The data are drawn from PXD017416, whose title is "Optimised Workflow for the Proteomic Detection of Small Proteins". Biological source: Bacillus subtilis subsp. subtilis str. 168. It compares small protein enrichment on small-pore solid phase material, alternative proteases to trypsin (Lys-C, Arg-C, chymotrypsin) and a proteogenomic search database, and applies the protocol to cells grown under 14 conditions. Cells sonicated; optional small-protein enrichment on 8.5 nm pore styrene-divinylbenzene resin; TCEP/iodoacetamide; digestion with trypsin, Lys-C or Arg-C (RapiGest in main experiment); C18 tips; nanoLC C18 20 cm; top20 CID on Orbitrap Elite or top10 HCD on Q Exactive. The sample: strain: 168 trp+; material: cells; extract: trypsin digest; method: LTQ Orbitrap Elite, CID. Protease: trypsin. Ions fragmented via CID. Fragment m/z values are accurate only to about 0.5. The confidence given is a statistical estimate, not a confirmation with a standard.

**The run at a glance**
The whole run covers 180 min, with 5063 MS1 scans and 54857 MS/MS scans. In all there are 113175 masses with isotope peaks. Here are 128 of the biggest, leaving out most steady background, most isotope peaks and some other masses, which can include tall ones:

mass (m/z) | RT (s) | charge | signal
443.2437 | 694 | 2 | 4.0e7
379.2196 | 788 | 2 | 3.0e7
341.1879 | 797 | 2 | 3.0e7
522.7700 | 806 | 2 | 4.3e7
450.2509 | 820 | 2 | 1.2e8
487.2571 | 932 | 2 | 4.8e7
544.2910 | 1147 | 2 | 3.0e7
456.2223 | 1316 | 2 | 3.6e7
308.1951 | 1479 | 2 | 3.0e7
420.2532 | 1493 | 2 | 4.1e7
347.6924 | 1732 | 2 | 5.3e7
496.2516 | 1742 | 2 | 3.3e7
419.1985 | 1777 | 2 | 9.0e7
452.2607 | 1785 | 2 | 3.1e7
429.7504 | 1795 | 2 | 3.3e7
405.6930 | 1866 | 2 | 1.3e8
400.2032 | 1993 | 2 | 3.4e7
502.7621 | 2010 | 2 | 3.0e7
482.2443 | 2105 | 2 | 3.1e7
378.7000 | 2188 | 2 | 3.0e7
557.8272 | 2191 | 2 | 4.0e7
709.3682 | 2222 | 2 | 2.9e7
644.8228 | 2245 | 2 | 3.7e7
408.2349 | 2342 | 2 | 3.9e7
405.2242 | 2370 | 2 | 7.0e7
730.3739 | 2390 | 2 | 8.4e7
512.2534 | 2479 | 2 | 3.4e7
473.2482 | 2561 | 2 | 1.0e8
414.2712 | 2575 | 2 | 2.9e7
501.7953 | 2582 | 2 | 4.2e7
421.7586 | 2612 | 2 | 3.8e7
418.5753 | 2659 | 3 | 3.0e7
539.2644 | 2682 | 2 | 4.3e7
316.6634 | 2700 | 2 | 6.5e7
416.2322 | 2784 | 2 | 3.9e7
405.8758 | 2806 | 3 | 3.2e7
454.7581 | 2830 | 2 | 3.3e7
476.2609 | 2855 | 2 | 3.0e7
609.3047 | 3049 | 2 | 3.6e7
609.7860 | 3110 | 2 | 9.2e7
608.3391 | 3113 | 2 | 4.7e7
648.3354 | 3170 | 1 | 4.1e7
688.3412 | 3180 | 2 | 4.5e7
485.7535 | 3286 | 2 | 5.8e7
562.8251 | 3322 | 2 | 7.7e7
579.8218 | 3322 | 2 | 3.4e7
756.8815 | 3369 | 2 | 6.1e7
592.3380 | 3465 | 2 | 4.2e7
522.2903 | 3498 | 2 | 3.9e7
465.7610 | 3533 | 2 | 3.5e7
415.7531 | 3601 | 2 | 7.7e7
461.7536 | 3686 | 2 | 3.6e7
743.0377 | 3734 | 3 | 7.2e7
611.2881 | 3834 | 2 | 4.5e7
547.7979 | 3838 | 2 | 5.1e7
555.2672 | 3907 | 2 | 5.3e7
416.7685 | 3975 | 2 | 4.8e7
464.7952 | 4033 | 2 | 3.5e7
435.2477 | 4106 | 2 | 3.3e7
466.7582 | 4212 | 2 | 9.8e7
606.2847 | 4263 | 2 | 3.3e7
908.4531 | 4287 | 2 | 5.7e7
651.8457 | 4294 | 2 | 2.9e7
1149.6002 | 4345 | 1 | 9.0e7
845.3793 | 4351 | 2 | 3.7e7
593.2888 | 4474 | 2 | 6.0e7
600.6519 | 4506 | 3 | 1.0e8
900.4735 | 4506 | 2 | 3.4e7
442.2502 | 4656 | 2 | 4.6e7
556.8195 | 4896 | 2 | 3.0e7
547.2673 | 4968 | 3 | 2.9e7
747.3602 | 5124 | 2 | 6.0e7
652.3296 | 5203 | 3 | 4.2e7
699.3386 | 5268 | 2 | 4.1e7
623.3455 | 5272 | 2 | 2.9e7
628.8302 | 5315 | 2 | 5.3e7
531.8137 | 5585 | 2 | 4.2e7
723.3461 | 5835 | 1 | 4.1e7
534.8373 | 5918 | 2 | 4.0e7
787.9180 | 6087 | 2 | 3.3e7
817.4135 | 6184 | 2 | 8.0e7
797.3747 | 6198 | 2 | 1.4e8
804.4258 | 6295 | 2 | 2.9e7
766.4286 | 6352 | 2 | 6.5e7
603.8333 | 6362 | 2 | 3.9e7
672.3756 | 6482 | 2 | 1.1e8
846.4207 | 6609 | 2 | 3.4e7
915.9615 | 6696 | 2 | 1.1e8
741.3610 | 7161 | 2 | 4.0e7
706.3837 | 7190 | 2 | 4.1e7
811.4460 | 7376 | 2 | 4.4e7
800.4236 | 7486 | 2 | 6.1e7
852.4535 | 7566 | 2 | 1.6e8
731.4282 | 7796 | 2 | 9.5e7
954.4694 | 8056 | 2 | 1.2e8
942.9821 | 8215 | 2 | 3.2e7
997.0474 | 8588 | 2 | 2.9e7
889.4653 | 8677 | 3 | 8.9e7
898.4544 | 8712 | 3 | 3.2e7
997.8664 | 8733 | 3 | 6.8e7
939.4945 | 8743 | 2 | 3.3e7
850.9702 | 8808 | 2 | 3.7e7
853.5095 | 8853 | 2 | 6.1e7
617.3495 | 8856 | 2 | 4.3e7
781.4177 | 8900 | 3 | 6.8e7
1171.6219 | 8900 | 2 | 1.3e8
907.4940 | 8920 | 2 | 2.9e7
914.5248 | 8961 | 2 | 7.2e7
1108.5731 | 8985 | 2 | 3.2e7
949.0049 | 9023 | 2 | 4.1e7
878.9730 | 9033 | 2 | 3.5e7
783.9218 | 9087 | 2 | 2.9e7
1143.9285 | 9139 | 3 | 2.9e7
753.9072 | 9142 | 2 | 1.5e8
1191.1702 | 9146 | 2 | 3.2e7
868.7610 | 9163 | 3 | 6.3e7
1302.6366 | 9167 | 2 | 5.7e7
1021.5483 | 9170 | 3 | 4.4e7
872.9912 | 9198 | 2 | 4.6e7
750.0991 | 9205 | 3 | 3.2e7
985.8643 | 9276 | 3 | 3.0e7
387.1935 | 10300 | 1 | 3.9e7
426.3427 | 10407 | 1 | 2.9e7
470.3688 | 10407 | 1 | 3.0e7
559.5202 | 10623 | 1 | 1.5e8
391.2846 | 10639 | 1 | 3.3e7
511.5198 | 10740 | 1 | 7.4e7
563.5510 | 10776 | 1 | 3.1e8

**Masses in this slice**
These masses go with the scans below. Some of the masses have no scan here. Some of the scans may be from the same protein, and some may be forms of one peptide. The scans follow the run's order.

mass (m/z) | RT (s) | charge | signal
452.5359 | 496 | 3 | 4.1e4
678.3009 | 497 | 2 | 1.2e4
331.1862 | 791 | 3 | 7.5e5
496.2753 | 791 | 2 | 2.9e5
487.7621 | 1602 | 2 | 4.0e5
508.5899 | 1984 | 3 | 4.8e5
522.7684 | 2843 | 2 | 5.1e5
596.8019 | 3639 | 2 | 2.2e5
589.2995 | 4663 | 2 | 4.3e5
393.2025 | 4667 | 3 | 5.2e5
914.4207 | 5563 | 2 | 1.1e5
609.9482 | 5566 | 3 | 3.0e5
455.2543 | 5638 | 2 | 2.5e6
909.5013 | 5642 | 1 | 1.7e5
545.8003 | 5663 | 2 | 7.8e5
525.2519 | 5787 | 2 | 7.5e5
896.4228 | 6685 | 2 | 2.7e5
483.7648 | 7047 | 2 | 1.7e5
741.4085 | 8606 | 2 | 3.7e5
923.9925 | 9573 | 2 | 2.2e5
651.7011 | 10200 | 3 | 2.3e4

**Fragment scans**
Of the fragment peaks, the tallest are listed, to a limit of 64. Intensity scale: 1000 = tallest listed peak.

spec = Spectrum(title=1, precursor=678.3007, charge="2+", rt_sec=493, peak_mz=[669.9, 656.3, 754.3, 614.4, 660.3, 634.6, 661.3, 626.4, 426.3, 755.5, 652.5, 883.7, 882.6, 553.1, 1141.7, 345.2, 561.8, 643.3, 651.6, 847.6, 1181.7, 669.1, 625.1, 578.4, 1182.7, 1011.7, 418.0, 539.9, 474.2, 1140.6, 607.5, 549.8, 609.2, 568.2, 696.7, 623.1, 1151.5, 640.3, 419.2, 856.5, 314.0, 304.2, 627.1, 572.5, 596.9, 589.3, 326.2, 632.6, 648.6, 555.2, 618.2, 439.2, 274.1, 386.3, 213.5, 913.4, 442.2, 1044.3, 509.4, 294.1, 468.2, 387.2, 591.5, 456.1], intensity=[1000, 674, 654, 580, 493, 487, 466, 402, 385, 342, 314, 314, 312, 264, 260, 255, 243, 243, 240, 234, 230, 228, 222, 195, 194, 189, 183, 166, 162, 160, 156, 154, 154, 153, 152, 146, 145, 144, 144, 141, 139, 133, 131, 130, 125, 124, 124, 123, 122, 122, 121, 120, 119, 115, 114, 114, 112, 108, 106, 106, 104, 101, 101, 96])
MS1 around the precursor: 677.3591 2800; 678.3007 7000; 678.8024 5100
Ions assigned: 294.1 y2-H2O, 314.0 y5^2+, 345.2 b3, 426.3 y3, 456.1 b4-H2O, 474.2 b4, 555.2 y4, 626.4 y5, 754.3 y6, 755.5 y6 13C, 882.6 y7, 913.4 b8-NH3, 1011.7 y8, 1044.3 b9, 1140.6 y9, 1181.7 b10, 1182.7 b10 13C
Matches:
#1 SQEEQQAENHR: near certain, 99%

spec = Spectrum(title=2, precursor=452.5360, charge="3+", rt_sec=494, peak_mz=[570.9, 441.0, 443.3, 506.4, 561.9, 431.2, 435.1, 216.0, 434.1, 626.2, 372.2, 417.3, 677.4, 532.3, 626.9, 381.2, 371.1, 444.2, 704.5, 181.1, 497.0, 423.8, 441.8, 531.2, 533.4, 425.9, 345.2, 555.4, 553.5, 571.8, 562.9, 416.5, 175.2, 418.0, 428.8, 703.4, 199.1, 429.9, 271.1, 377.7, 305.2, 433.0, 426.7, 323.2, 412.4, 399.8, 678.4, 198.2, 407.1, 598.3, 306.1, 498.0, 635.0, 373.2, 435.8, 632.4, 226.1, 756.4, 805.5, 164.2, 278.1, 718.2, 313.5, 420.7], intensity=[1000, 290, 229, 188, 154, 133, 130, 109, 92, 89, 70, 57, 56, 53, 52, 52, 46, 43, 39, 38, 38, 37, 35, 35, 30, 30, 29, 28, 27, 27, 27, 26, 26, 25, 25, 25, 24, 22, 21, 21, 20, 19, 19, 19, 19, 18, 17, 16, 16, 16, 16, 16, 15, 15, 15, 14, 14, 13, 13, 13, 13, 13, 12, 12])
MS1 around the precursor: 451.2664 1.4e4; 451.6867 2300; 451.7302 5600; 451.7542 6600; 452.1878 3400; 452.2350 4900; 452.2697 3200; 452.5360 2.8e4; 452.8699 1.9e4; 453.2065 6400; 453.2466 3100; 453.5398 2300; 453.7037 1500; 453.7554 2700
Same neutral mass as scan 1, in a different charge state and at about the same time. Shared peaks include scan 1's b3, y4 and y5.
Ions assigned: 175.2 y1, 199.1 b2-NH3, 216.0 b2, 345.2 b3, 377.7 y6^2+, 506.4 y8^2+, 555.4 y4, 561.9 y9-H2O^2+, 570.9 y9^2+, 626.2 y5
Matches:
#1 SQEEQQAENHR: near certain, 99%

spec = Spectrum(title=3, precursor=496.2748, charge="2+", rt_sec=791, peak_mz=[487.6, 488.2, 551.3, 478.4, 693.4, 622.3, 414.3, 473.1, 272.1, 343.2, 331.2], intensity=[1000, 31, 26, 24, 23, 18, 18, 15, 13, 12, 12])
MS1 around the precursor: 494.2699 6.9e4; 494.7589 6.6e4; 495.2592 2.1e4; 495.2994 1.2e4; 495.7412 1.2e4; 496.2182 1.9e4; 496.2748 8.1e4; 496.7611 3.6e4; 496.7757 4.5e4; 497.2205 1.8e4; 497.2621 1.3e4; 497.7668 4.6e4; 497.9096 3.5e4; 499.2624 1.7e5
Ions assigned: 343.2 y3, 414.3 y4, 487.6 prec-H2O^2+, 488.2 prec-NH3^2+, 551.3 y5, 693.4 y7
Matches:
#1 QGLAAHAAPR: near certain, 99%

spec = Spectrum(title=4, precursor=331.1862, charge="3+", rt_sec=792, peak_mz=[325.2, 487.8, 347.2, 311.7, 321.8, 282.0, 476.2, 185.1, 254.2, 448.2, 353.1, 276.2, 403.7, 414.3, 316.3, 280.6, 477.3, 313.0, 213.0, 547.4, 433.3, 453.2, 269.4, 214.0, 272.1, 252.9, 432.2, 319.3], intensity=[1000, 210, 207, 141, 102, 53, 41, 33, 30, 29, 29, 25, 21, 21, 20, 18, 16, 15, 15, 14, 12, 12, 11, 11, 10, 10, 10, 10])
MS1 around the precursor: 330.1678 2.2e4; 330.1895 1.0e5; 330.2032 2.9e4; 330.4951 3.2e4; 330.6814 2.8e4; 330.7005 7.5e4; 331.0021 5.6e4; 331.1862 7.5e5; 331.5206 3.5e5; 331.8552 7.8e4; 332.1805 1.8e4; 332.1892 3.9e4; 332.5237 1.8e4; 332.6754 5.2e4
Ions assigned: 254.2 y2-H2O, 276.2 y5^2+, 311.7 y6^2+, 347.2 y7^2+, 353.1 b4-NH3, 403.7 y8^2+, 414.3 y4
Matches:
#1 QGLAAHAAPR: near certain, 99%

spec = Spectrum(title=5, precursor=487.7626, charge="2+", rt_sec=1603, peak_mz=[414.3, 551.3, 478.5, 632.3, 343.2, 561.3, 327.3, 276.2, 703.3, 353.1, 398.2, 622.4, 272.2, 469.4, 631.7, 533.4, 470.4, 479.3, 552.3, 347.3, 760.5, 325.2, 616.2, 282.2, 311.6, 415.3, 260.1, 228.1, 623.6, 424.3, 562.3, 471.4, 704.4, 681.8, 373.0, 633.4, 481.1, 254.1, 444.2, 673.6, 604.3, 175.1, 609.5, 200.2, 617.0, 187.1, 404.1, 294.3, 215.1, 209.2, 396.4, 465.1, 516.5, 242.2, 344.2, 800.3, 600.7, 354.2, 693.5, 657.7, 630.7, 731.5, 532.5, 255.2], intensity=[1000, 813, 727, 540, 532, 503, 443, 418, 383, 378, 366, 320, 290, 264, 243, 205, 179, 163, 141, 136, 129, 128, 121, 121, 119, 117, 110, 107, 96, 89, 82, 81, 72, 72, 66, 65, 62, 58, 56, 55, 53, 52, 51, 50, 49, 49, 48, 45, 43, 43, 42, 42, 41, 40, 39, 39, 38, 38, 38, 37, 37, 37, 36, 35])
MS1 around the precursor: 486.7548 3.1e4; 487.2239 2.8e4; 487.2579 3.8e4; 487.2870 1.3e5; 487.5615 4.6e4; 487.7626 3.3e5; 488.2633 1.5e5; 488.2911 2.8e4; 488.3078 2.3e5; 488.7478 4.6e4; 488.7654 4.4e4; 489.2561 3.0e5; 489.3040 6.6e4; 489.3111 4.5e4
Relative to scan 3, the neutral mass is about 17.02 Da lighter. The peaks in common include scan 3's y3, y4 and y5.
Ions assigned: 175.1 y1, 272.2 y2, 276.2 y5^2+, 282.2 b3, 311.6 y6^2+, 325.2 a4 or y3-H2O, 343.2 y3, 347.3 y7^2+, 353.1 b4, 354.2 b4 13C, 414.3 y4, 415.3 y4 13C, 424.3 b5, 478.5 prec-H2O^2+, 551.3 y5, 552.3 y5 13C, 561.3 b6, 562.3 b6 13C, 622.4 y6, 623.6 y6 13C, 632.3 b7, 633.4 b7 13C, 703.3 b8, 704.4 b8 13C, 800.3 b9
Matches:
#1 (pyro)-QGLAAHAAPR: near certain, 99%

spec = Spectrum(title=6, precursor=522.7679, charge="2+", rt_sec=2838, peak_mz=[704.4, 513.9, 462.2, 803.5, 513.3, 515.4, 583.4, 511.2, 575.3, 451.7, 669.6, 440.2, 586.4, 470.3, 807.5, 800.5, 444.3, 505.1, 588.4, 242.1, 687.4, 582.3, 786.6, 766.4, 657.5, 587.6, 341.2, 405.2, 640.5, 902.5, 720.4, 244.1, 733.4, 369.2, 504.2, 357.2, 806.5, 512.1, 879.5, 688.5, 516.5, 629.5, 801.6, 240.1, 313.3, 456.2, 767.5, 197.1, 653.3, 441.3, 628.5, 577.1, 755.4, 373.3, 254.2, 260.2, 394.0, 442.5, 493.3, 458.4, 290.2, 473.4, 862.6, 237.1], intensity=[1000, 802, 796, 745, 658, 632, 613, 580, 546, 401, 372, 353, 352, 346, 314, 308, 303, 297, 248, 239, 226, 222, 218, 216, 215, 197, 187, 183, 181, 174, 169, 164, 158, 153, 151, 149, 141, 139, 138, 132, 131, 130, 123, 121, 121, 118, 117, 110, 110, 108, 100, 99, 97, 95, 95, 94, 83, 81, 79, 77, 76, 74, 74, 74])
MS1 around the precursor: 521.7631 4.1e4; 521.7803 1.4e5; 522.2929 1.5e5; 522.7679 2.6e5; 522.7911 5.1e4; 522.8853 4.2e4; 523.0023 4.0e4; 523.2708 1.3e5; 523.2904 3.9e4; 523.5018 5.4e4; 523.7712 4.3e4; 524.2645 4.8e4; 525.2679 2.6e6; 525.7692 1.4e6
Ions assigned: 242.1 b3, 290.2 y2, 313.3 a4, 341.2 b4, 405.2 y3, 451.7 y8^2+, 462.2 y4, 470.3 b5, 513.9 prec-H2O^2+, 575.3 y5, 583.4 b6, 640.5 b7, 704.4 y6, 755.4 b8, 803.5 y7, 902.5 y8
Matches:
#1 AAVVEIGDDR: near certain, 99%

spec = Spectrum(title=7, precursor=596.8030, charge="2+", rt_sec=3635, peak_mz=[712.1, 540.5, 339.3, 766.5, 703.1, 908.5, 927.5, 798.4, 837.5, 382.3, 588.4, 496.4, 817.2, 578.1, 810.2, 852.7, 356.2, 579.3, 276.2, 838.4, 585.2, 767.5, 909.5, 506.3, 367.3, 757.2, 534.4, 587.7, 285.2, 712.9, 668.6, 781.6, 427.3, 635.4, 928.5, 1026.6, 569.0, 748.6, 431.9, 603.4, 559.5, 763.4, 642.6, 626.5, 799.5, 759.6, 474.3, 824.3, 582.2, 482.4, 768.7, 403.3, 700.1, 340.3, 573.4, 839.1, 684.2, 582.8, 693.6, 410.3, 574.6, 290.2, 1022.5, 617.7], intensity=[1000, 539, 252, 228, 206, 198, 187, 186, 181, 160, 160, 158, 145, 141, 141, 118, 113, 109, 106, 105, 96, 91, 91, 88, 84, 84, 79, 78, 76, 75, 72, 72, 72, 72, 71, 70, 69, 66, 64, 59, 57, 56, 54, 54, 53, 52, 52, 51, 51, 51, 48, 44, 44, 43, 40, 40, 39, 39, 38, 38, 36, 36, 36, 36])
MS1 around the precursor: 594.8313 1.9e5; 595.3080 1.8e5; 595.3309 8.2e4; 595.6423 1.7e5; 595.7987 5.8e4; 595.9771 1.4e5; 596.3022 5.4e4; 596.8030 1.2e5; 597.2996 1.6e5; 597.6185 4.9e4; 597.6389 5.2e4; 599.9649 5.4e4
Ions assigned: 285.2 b2, 290.2 y2, 339.3 b3-NH3, 356.2 b3, 403.3 y3, 410.3 b4-NH3, 427.3 b4, 474.3 y4, 573.4 b5-NH3, 603.4 y5, 766.5 y6, 767.5 y6 13C, 837.5 y7, 838.4 y7 13C, 908.5 y8, 909.5 y8 13C, 1022.5 y9
Matches:
#1 (cam)-LNAAYEAIDR: likely, 65%

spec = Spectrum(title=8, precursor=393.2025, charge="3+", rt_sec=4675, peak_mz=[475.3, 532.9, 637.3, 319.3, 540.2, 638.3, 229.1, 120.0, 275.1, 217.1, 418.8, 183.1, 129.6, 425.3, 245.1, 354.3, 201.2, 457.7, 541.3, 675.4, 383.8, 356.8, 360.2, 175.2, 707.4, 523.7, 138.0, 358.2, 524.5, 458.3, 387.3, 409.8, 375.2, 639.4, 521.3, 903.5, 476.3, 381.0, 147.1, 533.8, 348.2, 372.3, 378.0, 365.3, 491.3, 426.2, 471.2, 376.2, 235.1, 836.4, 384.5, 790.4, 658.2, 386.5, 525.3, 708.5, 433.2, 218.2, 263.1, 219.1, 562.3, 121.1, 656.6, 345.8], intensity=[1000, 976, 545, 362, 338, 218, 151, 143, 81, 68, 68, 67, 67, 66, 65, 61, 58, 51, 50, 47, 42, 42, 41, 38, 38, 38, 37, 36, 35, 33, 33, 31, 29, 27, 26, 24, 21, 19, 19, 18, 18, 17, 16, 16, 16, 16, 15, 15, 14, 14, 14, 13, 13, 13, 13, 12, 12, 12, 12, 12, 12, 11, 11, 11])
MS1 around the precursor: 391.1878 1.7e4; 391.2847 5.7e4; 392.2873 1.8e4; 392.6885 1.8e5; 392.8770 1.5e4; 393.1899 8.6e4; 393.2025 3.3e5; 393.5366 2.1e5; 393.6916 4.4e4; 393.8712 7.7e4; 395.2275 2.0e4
Ions assigned: 201.2 a2, 229.1 b2, 275.1 y2, 354.3 y5^2+, 418.8 y6^2+, 475.3 y7^2+, 521.3 y4, 532.9 y8^2+, 707.4 y5, 708.5 y5 13C, 903.5 b7
Matches:
#1 LDIEWMDKK: near certain, 99%

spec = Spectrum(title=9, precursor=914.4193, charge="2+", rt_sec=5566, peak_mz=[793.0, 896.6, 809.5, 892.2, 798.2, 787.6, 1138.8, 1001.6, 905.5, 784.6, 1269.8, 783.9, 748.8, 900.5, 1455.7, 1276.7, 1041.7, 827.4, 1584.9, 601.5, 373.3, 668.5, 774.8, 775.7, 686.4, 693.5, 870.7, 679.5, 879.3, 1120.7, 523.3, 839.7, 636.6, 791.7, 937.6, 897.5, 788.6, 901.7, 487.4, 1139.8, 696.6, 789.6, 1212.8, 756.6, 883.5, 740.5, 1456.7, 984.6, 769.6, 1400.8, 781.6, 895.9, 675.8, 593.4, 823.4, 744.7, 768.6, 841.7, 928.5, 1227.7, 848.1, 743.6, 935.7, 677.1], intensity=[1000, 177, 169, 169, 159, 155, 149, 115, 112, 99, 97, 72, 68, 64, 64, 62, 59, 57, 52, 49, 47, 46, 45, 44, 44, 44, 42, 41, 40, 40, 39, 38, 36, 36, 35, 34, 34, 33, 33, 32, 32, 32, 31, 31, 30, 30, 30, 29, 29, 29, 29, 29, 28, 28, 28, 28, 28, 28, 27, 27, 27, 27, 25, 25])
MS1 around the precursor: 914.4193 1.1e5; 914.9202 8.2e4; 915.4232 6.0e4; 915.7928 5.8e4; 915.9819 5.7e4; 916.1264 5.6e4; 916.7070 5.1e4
Ions assigned: 373.3 y3, 487.4 y4, 601.5 y5, 744.7 y12^2+, 769.6 y6-H2O, 787.6 y6, 788.6 y6 13C, 793.0 y13^2+, 809.5 b7-H2O, 827.4 b7, 883.5 y7-NH3, 905.5 prec-H2O^2+, 928.5 b8, 984.6 y8-NH3, 1001.6 y8, 1041.7 b9, 1120.7 y9-H2O, 1138.8 y9, 1139.8 y9 13C, 1227.7 b10, 1269.8 y10, 1400.8 y11, 1455.7 b12, 1456.7 b12 13C, 1584.9 y13
Matches:
#1 GWPSMMHTIWNNPEK: near certain, 99%

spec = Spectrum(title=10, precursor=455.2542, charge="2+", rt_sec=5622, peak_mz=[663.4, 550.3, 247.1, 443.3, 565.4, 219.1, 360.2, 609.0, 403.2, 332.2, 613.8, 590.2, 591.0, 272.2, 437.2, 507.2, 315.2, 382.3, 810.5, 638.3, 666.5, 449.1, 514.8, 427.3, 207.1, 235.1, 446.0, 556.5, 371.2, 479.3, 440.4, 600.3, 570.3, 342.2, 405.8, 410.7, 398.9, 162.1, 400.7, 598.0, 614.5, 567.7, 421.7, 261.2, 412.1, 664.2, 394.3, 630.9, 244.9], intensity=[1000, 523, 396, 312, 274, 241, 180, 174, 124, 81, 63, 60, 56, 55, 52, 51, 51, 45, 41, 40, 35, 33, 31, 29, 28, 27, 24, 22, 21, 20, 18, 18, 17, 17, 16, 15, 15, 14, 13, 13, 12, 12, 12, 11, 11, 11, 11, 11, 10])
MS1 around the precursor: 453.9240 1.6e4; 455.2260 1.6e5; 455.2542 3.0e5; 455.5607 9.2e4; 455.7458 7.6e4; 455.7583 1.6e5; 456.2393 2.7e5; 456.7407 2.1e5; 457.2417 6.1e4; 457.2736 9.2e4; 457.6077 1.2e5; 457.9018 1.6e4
Ions assigned: 219.1 a2, 247.1 b2, 272.2 y2, 332.2 a3 or y5^2+, 360.2 b3, 403.2 y3, 507.2 b4, 550.3 y4, 638.3 b5, 663.4 y5, 810.5 y6
Matches:
#1 VFIFMPR: near certain, 99%

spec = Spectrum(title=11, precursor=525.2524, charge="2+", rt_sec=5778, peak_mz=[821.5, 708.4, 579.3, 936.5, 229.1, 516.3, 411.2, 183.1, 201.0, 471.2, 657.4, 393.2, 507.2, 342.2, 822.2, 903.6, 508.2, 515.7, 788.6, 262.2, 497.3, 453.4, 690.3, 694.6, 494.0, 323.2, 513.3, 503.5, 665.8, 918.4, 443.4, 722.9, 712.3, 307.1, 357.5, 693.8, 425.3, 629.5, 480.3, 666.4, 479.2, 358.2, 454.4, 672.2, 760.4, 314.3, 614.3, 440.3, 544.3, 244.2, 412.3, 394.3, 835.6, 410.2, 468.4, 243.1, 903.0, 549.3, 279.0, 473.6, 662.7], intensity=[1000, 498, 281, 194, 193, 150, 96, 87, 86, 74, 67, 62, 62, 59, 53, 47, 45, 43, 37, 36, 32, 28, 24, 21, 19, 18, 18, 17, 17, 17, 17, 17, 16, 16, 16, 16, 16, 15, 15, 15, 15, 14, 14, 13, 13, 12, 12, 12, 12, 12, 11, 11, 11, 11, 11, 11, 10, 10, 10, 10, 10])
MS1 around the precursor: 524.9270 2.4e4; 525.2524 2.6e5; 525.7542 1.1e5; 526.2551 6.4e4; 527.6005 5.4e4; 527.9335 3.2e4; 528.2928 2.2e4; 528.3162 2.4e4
Against scan 8, this peptide measures about 128.10 Da lighter. Shared peaks include scan 8's b2 and b7. Moved by the same mass, divided by the ion's charge: that scan's y4 to 393.2 (y3 here), y5 to 579.3 (y4 here), y7^2+ to 411.2 (y6^2+ here).
Ions assigned: 201.0 a2, 229.1 b2, 262.2 y2, 342.2 b3, 393.2 y3, 394.3 y3 13C, 411.2 y6^2+, 453.4 b4-H2O, 471.2 b4, 516.3 prec-H2O^2+, 579.3 y4, 657.4 b5, 690.3 y5-H2O, 708.4 y5, 788.6 b6, 821.5 y6, 903.6 b7, 936.5 y7
Matches:
#1 LDIEWMDK: near certain, 99%

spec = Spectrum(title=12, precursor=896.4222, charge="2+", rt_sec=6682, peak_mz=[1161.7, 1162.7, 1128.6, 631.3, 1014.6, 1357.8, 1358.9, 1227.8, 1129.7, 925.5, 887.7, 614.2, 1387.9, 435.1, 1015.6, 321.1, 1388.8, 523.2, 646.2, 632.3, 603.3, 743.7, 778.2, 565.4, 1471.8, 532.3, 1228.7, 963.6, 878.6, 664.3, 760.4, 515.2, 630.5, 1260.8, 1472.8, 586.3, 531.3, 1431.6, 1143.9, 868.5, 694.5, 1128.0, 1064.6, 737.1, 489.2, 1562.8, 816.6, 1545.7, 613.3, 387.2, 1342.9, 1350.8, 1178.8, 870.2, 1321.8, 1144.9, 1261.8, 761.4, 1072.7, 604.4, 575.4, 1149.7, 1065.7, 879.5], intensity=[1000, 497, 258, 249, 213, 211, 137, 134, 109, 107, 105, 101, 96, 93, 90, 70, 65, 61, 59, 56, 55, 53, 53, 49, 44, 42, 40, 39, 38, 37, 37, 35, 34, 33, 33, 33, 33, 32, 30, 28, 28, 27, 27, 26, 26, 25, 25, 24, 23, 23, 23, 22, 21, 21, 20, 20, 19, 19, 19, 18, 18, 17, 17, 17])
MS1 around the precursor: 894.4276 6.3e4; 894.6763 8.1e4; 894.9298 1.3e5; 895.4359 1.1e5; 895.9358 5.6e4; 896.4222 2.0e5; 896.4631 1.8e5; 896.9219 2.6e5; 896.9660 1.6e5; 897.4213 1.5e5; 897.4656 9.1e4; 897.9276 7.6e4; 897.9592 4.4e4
Ions assigned: 321.1 b2, 435.1 b3, 515.2 b4-NH3, 532.3 b4, 565.4 y5, 603.3 a5, 613.3 b5-H2O, 614.2 b5-NH3, 631.3 b5, 632.3 b5 13C, 760.4 y7-NH3, 761.4 y7-NH3 13C, 816.6 y15^2+, 887.7 prec-H2O^2+, 1064.6 y10, 1065.7 y10 13C, 1128.6 b10, 1129.7 b10 13C, 1161.7 y11, 1162.7 y11 13C, 1260.8 y12, 1261.8 y12 13C, 1357.8 y13, 1358.9 y13 13C, 1431.6 b13, 1471.8 y14, 1472.8 y14 13C
Matches:
#1 C(cam)C(cam)NPVPGDDIVGFITK: near certain, 99%

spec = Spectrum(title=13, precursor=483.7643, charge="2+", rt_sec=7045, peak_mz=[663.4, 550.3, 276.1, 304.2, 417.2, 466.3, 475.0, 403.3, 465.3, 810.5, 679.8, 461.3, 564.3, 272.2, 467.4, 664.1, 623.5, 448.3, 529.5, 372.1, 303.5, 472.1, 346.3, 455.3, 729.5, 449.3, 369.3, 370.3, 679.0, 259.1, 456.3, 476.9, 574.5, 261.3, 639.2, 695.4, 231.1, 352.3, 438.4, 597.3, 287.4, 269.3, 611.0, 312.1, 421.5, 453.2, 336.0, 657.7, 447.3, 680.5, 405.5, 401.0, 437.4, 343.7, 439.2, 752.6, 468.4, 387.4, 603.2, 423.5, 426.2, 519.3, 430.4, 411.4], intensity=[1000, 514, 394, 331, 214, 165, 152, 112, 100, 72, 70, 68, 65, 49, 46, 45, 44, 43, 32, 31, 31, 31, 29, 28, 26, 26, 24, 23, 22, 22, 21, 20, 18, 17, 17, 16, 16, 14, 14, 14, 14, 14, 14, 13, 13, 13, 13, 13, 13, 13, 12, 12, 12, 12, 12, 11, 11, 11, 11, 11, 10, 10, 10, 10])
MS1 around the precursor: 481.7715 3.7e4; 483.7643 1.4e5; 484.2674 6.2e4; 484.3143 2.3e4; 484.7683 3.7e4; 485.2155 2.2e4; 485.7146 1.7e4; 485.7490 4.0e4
Compared with scan 10, the neutral mass is about 57.02 Da heavier. Recurring here: scan 10's y2, y3, y4, y5 and y6. Moved by the same mass: scan 10's b2 to 304.2, b3 to 417.2, b4 to 564.3.
Ions assigned: 272.2 y2, 276.1 a2, 304.2 b2, 403.3 y3, 417.2 b3, 475.0 prec-H2O^2+, 550.3 y4, 564.3 b4, 663.4 y5, 810.5 y6
Matches:
#1 (cam)-VFIFMPR: very likely, 85%

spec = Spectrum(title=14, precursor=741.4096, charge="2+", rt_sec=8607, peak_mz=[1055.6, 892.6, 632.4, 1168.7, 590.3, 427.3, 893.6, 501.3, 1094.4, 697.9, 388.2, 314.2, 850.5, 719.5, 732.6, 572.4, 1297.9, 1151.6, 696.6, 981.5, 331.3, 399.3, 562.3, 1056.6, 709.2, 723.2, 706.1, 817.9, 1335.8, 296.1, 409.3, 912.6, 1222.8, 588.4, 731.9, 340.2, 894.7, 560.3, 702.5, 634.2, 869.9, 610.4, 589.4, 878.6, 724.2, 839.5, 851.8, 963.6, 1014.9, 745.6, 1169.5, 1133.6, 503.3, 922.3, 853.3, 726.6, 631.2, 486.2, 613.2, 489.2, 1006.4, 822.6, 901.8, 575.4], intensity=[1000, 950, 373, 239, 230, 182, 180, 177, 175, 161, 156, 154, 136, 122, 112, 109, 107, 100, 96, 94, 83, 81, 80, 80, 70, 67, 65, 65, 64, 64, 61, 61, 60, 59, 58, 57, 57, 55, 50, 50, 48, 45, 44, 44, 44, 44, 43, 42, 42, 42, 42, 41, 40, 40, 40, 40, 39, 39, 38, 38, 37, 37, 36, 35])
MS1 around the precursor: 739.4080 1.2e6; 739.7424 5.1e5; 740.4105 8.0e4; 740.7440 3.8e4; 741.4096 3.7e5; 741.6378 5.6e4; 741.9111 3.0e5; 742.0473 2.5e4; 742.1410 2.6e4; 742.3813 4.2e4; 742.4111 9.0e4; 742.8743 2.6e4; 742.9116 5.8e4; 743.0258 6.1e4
Ions assigned: 296.1 b3-H2O, 314.2 b3, 331.3 y3, 388.2 y4, 399.3 a4, 409.3 b4-H2O, 427.3 b4, 501.3 y5, 562.3 a5, 572.4 b5-H2O, 590.3 b5, 632.4 y6, 697.9 y12^2+, 732.6 prec-H2O^2+, 745.6 y7, 850.5 b7, 892.6 y8, 893.6 y8 13C, 963.6 b8-H2O, 981.5 b8, 1055.6 y9, 1056.6 y9 13C, 1133.6 b10-H2O, 1151.6 b10, 1168.7 y10, 1222.8 b11, 1297.9 y11, 1335.8 b12
Matches:
#1 SPELYFIMLGAIK: near certain, 99%

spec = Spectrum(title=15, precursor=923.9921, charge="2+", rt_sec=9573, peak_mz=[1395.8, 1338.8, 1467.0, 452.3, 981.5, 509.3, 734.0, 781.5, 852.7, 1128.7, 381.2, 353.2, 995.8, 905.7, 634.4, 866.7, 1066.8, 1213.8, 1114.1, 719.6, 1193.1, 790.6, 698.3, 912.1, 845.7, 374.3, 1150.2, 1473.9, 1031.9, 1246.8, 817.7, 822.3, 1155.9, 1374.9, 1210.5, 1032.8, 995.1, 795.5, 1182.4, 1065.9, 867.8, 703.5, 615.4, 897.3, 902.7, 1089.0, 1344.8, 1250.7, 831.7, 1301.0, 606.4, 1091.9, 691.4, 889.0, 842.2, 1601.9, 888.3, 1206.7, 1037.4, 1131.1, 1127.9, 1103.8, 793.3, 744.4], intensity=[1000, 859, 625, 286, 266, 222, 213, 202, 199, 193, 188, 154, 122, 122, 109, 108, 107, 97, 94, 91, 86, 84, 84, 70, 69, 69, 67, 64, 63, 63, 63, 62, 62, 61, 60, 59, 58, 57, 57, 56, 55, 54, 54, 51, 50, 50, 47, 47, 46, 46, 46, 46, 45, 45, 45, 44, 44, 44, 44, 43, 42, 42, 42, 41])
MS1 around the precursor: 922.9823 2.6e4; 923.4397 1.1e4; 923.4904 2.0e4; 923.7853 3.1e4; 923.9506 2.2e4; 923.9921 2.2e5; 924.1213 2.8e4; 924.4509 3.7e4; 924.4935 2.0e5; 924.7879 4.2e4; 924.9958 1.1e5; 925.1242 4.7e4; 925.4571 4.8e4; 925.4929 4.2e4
Ions assigned: 353.2 a4, 374.3 y4, 381.2 b4, 452.3 b5, 509.3 b6, 606.4 b7, 634.4 y6, 698.3 y13^2+, 719.6 b8, 734.0 y14^2+, 781.5 y7, 790.6 y15^2+, 852.7 y8, 866.7 b9, 867.8 b9 13C, 981.5 y9, 995.8 b10, 1066.8 b11, 1128.7 y10, 1213.8 b12, 1338.8 y12, 1344.8 b13, 1395.8 y13, 1467.0 y14, 1473.9 b14, 1601.9 b16
Matches:
#1 (+26)-IGAIAGPLFEAFMEGAVK: very likely, 85%

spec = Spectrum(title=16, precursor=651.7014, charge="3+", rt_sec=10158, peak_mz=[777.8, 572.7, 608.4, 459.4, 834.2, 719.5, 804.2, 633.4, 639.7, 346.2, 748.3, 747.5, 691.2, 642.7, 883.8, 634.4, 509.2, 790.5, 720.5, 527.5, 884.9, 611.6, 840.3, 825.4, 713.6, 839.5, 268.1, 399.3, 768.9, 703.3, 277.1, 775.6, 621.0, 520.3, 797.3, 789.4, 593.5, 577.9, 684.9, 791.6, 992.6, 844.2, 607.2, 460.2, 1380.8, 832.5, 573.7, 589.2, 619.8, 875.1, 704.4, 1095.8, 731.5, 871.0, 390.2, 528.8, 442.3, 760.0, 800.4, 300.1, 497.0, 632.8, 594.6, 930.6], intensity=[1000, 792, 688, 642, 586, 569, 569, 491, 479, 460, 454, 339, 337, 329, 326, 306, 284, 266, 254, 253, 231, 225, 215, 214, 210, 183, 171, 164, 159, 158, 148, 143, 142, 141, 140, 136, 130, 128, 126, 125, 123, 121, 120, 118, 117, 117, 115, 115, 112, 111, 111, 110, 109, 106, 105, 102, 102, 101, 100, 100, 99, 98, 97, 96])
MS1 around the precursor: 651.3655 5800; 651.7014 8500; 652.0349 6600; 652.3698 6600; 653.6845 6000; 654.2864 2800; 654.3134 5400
Ions assigned: nothing assigned
Matches: no confident match

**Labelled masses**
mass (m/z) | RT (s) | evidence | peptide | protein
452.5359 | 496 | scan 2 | SQEEQQAENHR | relA
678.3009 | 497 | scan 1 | SQEEQQAENHR | relA
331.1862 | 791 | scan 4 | QGLAAHAAPR | acsA
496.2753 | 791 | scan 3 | QGLAAHAAPR | acsA
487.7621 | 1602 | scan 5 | (pyro)-QGLAAHAAPR | acsA
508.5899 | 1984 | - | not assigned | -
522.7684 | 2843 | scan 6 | AAVVEIGDDR | defA
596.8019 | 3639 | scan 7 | (cam)-LNAAYEAIDR (uncertain) | acsA, if the peptide is right
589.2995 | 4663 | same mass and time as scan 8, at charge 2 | LDIEWMDKK | acsA
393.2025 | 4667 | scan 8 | LDIEWMDKK | acsA
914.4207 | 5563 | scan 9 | GWPSMMHTIWNNPEK | acsA
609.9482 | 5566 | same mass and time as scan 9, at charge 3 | GWPSMMHTIWNNPEK | acsA
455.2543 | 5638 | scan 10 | VFIFMPR | acsA
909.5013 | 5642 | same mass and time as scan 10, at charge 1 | VFIFMPR | acsA
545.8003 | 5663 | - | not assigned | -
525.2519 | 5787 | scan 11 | LDIEWMDK | acsA
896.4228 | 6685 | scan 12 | C(cam)C(cam)NPVPGDDIVGFITK | relA
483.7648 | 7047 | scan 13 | (cam)-VFIFMPR | acsA
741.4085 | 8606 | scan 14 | SPELYFIMLGAIK | acsA
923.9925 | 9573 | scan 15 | (+26)-IGAIAGPLFEAFMEGAVK | acsA
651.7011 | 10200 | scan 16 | not assigned | -

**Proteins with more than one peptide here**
- Scans 1, 2 and 12: 2 peptides of GTP pyrophosphokinase (relA, O54408). These scans cover residues 115-125 and 602-617 of its 734 residues.
- Scans 3, 4, 5, 8, 9, 10, 11, 13, 14 and 15: 7 peptides of Acetyl-coenzyme A synthetase (acsA, P39062). These scans cover residues 102-139, 198-206, 411-425 and 525-534 of its 572 residues. Scan 7 may belong here too.